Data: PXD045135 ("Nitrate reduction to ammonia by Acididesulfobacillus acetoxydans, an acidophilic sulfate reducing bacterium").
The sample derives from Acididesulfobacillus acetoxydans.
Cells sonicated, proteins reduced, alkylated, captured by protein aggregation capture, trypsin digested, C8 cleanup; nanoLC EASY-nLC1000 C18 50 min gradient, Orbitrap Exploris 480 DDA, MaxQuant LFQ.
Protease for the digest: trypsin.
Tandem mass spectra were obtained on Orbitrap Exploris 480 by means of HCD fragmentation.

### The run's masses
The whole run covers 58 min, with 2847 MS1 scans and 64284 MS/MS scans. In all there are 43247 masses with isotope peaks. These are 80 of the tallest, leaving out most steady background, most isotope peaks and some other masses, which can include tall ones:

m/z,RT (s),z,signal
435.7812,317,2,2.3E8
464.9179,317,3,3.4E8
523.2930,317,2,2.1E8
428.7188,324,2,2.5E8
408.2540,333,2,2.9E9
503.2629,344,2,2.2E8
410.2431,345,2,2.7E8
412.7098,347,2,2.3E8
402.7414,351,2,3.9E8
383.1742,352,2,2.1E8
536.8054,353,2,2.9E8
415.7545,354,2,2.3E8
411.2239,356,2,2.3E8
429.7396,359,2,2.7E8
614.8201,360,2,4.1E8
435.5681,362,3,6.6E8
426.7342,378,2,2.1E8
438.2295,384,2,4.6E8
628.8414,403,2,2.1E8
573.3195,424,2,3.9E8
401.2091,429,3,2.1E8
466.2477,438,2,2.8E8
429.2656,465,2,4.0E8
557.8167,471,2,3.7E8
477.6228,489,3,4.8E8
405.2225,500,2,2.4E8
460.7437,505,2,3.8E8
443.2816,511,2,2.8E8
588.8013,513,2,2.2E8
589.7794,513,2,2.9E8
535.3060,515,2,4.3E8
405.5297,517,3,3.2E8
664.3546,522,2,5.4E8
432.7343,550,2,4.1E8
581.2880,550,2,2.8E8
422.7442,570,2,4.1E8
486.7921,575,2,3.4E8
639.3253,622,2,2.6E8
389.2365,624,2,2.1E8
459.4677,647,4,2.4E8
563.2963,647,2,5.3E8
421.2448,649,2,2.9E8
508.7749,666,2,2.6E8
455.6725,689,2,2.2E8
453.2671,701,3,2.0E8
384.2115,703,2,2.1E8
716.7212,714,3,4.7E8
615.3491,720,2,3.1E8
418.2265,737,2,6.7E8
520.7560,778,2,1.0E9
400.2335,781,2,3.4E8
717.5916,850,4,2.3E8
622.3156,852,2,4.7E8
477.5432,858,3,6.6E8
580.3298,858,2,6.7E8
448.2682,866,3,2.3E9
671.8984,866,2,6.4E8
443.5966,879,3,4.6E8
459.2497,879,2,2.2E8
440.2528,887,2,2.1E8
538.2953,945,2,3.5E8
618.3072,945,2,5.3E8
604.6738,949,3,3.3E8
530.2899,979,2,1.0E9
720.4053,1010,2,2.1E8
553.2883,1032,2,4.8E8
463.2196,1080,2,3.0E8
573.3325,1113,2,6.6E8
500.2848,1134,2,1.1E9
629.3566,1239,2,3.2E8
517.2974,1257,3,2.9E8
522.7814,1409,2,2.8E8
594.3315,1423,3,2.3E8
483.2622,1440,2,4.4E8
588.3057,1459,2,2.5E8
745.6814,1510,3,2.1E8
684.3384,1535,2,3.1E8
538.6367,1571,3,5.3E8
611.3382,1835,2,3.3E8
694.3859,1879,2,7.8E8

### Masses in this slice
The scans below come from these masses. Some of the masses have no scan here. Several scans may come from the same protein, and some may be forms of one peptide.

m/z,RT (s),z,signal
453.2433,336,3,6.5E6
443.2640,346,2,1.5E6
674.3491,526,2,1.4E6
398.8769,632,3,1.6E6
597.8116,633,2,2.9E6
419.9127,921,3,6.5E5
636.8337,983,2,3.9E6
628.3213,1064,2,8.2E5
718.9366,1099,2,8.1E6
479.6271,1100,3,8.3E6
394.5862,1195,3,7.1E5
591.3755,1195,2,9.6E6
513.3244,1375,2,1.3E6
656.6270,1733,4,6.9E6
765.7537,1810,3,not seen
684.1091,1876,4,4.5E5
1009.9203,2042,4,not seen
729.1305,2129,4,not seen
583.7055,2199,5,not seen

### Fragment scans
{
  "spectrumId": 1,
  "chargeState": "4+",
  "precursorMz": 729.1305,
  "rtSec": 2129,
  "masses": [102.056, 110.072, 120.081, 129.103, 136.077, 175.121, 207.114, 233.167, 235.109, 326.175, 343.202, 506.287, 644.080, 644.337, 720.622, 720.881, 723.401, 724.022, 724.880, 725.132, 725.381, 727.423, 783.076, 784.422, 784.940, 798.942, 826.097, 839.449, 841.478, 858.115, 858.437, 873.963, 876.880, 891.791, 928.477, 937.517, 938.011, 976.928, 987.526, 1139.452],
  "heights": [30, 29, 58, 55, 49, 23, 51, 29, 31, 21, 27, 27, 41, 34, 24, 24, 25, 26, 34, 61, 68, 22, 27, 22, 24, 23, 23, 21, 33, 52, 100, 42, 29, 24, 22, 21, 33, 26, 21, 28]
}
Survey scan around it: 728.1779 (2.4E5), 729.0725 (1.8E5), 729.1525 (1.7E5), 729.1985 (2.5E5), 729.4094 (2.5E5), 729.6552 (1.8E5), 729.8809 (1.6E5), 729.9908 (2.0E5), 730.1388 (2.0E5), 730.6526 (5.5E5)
Annotation:
y1 175.121
y4 506.287
y8 987.526
y16++ 873.963
b3 326.175
b2-H2O 207.114
E immonium 102.056
H immonium 110.072
F immonium 120.081
Y immonium 136.077
Leading candidate: [Gln->pyro-Glu]-QLTPEM[Oxidation]AFHLGQAGAYVLSKEHPHPR (toss-up)

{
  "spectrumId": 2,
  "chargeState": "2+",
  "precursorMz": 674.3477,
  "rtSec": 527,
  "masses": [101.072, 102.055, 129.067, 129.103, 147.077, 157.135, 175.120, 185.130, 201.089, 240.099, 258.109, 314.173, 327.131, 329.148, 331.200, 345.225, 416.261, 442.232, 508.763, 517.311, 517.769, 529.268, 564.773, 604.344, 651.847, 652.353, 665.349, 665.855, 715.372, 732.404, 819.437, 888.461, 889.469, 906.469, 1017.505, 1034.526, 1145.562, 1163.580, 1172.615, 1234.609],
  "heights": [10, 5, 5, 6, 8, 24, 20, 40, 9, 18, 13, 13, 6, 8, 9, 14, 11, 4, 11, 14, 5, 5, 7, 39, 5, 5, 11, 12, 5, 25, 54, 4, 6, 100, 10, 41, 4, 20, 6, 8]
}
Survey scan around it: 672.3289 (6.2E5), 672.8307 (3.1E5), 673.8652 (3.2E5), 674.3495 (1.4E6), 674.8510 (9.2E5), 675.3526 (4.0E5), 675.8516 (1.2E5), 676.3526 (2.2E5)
Annotation:
y1 175.120
y3 345.225
y4 416.261
y5 517.311
y6 604.344
y7 732.404
y8 819.437
y9 906.469
y10 1034.526
y10++ 517.769
y11 1163.580
y12 1234.609
b2 185.130
b3 314.173
b4 442.232
b5 529.268
y7-NH3 715.372
y9-H2O 888.461
y10-NH3 1017.505
y10-H2O++ 508.763
y11-H2O 1145.562
a2 157.135
parent-H2O++ 665.349
AG internal 129.067
AE internal 201.089
EQ-H2O internal 240.099
EQ internal 258.109
AEQ internal 329.148
Q immonium 101.072
E immonium 102.055
parent-H2O++ isotope 665.855
Leading candidate: LAEQSSQSTAGIR (near certain)

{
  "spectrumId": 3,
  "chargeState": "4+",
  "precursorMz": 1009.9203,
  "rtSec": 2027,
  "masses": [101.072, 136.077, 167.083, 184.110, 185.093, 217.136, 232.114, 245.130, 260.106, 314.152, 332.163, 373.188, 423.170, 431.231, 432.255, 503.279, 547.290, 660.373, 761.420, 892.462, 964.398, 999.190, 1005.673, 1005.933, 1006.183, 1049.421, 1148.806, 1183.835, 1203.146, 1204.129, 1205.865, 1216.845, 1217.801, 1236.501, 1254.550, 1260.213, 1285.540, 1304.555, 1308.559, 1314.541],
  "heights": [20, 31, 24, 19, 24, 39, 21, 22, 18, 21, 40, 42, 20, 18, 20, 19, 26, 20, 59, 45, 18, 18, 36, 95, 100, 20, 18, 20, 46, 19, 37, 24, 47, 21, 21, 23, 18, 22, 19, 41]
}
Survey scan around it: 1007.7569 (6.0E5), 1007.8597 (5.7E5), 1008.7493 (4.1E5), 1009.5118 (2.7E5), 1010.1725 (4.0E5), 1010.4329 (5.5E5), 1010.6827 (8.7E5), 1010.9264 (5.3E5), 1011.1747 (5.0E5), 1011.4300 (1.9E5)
Annotation: no assignments
Leading candidate: unknown

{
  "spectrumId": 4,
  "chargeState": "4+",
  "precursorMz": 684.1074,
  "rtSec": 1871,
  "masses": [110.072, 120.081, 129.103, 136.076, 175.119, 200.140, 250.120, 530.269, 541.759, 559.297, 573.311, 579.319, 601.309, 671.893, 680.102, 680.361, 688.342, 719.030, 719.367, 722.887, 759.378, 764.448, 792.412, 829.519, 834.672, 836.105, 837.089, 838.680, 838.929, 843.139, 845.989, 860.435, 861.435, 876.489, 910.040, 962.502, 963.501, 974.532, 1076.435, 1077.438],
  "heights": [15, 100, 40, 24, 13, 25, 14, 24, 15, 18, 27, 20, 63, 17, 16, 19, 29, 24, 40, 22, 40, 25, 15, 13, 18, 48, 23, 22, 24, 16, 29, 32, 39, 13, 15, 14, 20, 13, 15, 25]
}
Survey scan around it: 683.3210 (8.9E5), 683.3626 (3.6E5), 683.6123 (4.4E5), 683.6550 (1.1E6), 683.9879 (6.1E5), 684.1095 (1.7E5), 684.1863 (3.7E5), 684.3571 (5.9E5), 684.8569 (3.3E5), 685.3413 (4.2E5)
Annotation: no assignments
Leading candidate: not identified

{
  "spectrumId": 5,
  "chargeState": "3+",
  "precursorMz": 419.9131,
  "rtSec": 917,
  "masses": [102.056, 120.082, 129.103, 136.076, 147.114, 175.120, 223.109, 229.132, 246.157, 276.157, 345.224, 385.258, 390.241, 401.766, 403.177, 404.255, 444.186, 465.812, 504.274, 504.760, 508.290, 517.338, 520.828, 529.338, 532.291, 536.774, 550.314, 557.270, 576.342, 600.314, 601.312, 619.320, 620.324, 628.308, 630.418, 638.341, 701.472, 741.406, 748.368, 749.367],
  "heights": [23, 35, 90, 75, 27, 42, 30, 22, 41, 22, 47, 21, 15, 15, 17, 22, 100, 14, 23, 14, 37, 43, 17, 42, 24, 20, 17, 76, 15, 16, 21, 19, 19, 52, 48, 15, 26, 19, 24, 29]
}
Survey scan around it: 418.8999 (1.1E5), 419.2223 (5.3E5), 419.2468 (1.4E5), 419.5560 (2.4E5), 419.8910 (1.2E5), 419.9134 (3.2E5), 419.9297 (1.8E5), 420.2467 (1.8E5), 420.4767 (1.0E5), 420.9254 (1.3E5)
Annotation:
y1 147.114
y2 276.157
y3 404.255
y4 517.338
y5 630.418
b4 444.186
b5 557.270
b6 628.308
y1-H2O 129.103
a6 600.314
E immonium 102.056
Leading candidate: RGDDLALLKEK (near certain)
Probably co-isolated: FREVSEYVAR (3+, m/z 419.22): y1 175.120, y2 246.157, y3 345.224, y4 508.290, b4 532.291, b5 619.320, b6 748.368

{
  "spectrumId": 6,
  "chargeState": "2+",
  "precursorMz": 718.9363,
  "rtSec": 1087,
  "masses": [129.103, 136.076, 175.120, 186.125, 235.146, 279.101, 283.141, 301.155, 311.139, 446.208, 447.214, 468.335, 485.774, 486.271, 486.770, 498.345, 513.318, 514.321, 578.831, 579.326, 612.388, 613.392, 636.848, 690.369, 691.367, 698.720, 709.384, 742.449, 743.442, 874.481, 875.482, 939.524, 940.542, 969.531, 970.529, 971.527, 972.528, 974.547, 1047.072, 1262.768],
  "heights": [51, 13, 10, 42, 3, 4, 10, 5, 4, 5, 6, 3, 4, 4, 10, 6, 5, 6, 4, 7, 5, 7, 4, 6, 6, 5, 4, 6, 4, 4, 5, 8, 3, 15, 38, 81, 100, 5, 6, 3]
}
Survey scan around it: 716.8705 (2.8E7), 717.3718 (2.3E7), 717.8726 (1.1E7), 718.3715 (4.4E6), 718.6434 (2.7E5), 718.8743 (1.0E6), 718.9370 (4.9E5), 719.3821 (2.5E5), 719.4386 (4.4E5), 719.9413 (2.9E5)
Annotation:
y1 175.120
y4 498.345
y9 969.531
b4 468.335
b9 939.524
b12 1262.768
Leading candidate: VLVRPSGTEPLIR (very likely)

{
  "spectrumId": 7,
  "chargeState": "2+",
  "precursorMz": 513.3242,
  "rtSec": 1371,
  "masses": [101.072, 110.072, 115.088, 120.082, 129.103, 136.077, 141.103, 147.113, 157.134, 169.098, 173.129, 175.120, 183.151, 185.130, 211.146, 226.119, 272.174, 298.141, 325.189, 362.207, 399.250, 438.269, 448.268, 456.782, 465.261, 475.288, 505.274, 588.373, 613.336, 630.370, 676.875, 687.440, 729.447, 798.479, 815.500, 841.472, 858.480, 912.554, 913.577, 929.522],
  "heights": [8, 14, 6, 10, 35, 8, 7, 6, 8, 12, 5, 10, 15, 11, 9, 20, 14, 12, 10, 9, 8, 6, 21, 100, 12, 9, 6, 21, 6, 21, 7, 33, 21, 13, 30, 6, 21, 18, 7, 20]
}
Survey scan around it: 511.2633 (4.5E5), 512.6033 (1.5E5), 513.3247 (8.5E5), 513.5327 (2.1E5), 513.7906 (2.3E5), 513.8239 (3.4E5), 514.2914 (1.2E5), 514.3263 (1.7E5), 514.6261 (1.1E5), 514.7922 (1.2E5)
Annotation:
y1 147.113
y3 362.207
y4 475.288
y5 588.373
y6 687.440
y7 815.500
y8 912.554
y8++ 456.782
b2 211.146
b4 438.269
y1-H2O 129.103
y7-NH3 798.479
y7-H2O++ 399.250
y8-NH3++ 448.268
a2 183.151
PQ internal 226.119
PQV internal 325.189
Q immonium 101.072
Leading candidate: LPQVLLNTK (near certain)

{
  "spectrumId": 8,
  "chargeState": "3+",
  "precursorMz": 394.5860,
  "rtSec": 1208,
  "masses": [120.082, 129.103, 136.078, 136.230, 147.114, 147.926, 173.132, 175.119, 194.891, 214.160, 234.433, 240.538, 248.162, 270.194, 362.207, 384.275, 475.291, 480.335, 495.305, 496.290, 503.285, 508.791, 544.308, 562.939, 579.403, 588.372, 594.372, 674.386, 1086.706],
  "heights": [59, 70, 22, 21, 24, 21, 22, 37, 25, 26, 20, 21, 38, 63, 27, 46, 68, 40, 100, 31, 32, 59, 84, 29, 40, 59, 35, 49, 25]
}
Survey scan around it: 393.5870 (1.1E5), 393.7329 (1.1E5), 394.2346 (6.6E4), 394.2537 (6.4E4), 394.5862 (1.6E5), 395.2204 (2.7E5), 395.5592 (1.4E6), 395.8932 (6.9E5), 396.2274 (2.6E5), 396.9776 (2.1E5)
Relative to scan 7, this peptide measures about 156.10 Da heavier. The peaks in common include scan 7's y1, y3, y4 and y5. Shifted by that mass: that scan's b4 to 594.372 (b5 here).
Annotation:
y1 147.114
y2 248.162
y3 362.207
y4 475.291
y5 588.372
b2 270.194
b4 495.305
b5 594.372
y1-H2O 129.103
b3-H2O++ 175.119
Leading candidate: RLPQVLLNTK (near certain)

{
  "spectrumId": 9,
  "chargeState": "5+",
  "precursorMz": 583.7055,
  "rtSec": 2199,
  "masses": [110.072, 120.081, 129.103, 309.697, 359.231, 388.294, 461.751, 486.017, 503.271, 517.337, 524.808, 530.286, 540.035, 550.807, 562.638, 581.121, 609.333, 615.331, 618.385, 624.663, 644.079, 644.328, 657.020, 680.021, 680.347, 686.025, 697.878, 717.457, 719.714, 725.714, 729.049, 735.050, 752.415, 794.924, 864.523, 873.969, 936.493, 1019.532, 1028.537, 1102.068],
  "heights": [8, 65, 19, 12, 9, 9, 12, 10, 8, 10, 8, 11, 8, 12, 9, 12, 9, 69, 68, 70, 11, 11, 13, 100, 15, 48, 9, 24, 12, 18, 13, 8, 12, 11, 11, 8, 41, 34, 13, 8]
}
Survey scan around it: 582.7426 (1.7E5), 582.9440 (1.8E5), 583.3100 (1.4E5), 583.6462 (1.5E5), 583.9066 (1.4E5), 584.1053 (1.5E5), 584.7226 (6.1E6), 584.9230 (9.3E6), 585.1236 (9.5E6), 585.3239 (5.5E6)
Annotation:
y9++ 550.807
y16++ 873.969
H immonium 110.072
F immonium 120.081
Leading candidate: QLTPEMAFHLGQAGAYVLSKEHPHPR (toss-up)

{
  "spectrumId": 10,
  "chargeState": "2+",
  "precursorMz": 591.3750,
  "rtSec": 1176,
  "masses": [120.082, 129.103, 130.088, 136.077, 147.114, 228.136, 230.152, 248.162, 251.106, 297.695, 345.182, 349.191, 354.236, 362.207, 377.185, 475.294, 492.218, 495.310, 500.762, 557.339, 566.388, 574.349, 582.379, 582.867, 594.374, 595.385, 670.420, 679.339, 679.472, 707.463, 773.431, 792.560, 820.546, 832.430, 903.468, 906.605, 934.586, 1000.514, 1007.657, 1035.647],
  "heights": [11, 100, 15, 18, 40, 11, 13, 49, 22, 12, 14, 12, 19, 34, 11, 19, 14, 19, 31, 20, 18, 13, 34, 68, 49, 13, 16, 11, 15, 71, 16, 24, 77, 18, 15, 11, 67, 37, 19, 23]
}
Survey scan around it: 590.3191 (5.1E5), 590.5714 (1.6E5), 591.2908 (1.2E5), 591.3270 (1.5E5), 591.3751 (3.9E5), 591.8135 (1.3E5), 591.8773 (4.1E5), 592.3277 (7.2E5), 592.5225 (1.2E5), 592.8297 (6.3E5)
Same neutral mass as scan 8, at another charge. The peaks in common include scan 8's b4, b5, y1, y2, y3 and y4.
Annotation:
y1 147.114
y2 248.162
y3 362.207
y4 475.294
b4 495.310
b5 594.374
b5++ 297.695
b6 707.463
b6++ 354.236
b7 820.546
b8 934.586
b9 1035.647
y1-H2O 129.103
y1-NH3 130.088
y2-H2O 230.152
y3-NH3 345.182
y6-NH3 670.420
a6 679.472
parent-H2O++ 582.379
parent-NH3++ 582.867
QV internal 228.136
Leading candidate: RLPQVLLNTK (near certain)

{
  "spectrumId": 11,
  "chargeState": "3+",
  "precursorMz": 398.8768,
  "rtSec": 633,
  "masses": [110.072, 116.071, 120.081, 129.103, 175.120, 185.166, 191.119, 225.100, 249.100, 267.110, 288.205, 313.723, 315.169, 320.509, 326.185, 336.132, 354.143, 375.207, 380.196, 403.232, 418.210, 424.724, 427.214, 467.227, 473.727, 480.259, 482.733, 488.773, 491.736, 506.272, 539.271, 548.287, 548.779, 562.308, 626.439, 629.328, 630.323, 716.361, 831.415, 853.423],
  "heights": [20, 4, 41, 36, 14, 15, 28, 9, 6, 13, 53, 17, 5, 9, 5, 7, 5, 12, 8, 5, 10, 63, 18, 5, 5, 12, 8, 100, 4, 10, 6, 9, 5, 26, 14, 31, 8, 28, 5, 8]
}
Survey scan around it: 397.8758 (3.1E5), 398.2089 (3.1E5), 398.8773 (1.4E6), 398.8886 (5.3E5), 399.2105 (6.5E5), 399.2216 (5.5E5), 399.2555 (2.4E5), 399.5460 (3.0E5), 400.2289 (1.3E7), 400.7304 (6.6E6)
Annotation:
y1 175.120
y2 288.205
y3 403.232
y5 629.328
y5++ 315.169
y6 716.361
y7 853.423
y7++ 427.214
y8++ 491.736
y7-H2O++ 418.210
y8-H2O++ 482.733
y9-H2O++ 539.271
b5-H2O 548.287
a2 185.166
EHS-H2O internal 336.132
EHS internal 354.143
LEH internal 380.196
LEHS internal 467.227
H immonium 110.072
Leading candidate: VLEHSPEDIR (near certain)

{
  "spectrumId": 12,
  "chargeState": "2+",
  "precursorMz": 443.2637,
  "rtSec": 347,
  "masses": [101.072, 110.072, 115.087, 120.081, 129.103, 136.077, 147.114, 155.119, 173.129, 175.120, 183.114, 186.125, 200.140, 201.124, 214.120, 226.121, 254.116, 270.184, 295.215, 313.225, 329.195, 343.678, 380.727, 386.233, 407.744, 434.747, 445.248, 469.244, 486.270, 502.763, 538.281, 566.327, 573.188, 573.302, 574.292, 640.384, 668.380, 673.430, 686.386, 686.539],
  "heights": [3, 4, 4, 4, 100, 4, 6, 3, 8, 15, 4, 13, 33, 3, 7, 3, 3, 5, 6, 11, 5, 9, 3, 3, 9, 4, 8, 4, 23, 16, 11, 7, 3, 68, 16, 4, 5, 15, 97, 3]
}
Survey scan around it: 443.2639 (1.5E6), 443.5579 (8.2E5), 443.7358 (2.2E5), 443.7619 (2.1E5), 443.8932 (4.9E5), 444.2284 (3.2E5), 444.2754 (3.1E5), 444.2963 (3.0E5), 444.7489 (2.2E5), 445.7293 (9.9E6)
Annotation:
y1 175.120
y4 486.270
y5 573.302
y6 686.386
y7++ 407.744
b2 200.140
b3 313.225
y4-NH3 469.244
y6-H2O 668.380
b2-NH3 183.114
b3-H2O 295.215
parent-NH3++ 434.747
IS-CO internal 173.129
IS internal 201.124
Leading candidate: AKISPVDR (near certain)

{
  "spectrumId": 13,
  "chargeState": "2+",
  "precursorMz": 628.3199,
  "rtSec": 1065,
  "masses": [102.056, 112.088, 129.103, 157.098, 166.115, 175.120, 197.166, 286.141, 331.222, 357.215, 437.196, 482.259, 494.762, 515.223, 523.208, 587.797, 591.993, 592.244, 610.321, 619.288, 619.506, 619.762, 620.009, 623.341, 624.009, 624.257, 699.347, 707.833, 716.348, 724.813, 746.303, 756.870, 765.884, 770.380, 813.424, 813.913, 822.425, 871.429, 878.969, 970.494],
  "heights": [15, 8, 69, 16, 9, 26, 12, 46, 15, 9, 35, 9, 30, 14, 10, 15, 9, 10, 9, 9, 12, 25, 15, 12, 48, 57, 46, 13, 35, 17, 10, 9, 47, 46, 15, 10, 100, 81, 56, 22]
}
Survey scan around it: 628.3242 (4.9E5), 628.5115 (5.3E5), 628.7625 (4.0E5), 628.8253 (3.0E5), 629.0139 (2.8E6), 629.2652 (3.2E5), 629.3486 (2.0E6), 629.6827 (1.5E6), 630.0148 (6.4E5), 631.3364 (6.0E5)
Annotation:
y1 175.120
y5 515.223
y7 699.347
y8 770.380
y9 871.429
y10 970.494
b2 157.098
b3 286.141
b7-H2O 610.321
a2 129.103
TAAL internal 357.215
E immonium 102.056
R-NH3 immonium 112.088
Leading candidate: VGEVTAALN[Ammonia-loss]GEGR (likely)

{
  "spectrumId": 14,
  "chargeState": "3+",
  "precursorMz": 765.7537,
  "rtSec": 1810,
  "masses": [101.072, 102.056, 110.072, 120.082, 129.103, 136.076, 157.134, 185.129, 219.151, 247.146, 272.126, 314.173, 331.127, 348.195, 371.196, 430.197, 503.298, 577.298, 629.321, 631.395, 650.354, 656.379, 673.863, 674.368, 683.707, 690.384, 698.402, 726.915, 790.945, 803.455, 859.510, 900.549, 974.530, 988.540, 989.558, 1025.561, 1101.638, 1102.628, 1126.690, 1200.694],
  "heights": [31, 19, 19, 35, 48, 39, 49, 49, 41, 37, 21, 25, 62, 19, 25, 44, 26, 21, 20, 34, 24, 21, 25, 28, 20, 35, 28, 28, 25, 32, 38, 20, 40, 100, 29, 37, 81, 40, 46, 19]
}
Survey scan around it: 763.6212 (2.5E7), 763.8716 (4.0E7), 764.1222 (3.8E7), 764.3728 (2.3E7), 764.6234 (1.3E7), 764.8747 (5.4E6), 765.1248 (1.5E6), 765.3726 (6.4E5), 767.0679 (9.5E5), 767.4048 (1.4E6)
Annotation:
y5 577.298
y6 690.384
y16++ 974.530
y17+++ 683.707
b2 247.146
b3 348.195
a2 219.151
Q immonium 101.072
E immonium 102.056
F immonium 120.082
Y immonium 136.076
Leading candidate: FVTPELKEYEQKILTAETR (very likely)

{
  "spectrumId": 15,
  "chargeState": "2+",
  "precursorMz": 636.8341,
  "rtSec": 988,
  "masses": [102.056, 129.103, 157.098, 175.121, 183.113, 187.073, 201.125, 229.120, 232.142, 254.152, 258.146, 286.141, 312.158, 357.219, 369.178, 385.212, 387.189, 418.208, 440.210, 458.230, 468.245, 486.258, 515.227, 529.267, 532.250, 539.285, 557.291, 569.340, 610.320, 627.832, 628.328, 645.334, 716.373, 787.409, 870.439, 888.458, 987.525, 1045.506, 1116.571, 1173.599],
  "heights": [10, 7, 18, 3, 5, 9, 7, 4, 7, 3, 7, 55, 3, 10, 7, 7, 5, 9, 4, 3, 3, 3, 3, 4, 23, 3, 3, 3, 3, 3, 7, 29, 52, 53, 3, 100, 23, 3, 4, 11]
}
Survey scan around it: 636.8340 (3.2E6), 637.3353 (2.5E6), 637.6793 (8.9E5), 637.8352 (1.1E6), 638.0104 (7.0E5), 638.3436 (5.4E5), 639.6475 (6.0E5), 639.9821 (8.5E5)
Annotation:
y1 175.121
y2 232.142
y4 418.208
y5 532.250
y6 645.334
y7 716.373
y8 787.409
y9 888.458
y10 987.525
y11 1116.571
y12 1173.599
b2 157.098
b3 286.141
b4 385.212
b5 486.258
b6 557.291
b7 628.328
y5-NH3 515.227
b5-H2O 468.245
b6-H2O 539.285
b7-H2O 610.320
a2 129.103
a3 258.146
parent-H2O++ 627.832
VT-H2O internal 183.113
GE internal 187.073
VT internal 201.125
EV internal 229.120
GEVT internal 387.189
E immonium 102.056
Leading candidate: VGEVTAALNGEGR (near certain)

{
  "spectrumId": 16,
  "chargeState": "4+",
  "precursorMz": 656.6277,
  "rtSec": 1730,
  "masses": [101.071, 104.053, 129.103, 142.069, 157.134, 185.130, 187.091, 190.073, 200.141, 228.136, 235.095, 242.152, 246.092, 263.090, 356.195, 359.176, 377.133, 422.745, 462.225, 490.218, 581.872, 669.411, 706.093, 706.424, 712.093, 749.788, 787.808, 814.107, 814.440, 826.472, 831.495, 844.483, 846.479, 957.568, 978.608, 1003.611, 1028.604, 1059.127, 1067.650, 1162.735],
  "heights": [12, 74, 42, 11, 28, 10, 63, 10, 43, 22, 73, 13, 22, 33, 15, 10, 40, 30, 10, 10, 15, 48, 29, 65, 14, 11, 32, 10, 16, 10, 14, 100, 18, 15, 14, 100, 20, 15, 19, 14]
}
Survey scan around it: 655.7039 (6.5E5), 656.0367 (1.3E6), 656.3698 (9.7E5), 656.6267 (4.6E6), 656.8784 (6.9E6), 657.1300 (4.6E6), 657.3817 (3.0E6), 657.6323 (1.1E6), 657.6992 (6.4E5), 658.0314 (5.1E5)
Annotation: no assignments
Leading candidate: no reliable match

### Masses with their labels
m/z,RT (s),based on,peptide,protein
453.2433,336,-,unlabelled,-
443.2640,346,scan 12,AKISPVDR,mutS
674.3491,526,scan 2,LAEQSSQSTAGIR,Methyl-accepting chemotaxis protein (MCP) signalling domain (A0A8S0WM98)
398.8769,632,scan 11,VLEHSPEDIR,Bacterial transferase hexapeptide (Six repeats) (A0A8S0VYL9)
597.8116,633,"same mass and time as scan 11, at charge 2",VLEHSPEDIR,Bacterial transferase hexapeptide (Six repeats) (A0A8S0VYL9)
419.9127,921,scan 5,RGDDLALLKEK,mutS
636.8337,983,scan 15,VGEVTAALNGEGR,glmM
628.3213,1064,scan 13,VGEVTAALN[Ammonia-loss]GEGR (uncertain),"glmM, if the peptide is right"
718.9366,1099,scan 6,VLVRPSGTEPLIR,glmM
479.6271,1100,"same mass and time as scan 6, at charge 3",VLVRPSGTEPLIR,glmM
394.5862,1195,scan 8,RLPQVLLNTK,glmM
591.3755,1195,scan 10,RLPQVLLNTK,glmM
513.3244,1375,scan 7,LPQVLLNTK,glmM
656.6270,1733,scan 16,unlabelled,-
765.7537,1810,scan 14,FVTPELKEYEQKILTAETR,mutS
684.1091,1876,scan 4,unlabelled,-
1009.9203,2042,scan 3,unlabelled,-
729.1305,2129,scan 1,[Gln->pyro-Glu]-QLTPEM[Oxidation]AFHLGQAGAYVLSKEHPHPR (uncertain),"glmM, if the peptide is right"
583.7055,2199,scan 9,QLTPEMAFHLGQAGAYVLSKEHPHPR (uncertain),"glmM, if the peptide is right"

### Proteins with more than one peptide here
- Scans 5, 12 and 14: 3 peptides of DNA mismatch repair protein MutS (mutS, A0A8S0WGJ1). These scans cover residues 384-394, 489-507 and 634-641 of its 848 residues.
- Scans 6, 7, 8, 10 and 15: 4 peptides of Phosphoglucosamine mutase (glmM, A0A8S0WEQ4). These scans cover residues 367-376 and 393-418 of its 449 residues. Scans 1, 9 and 13 may belong here too.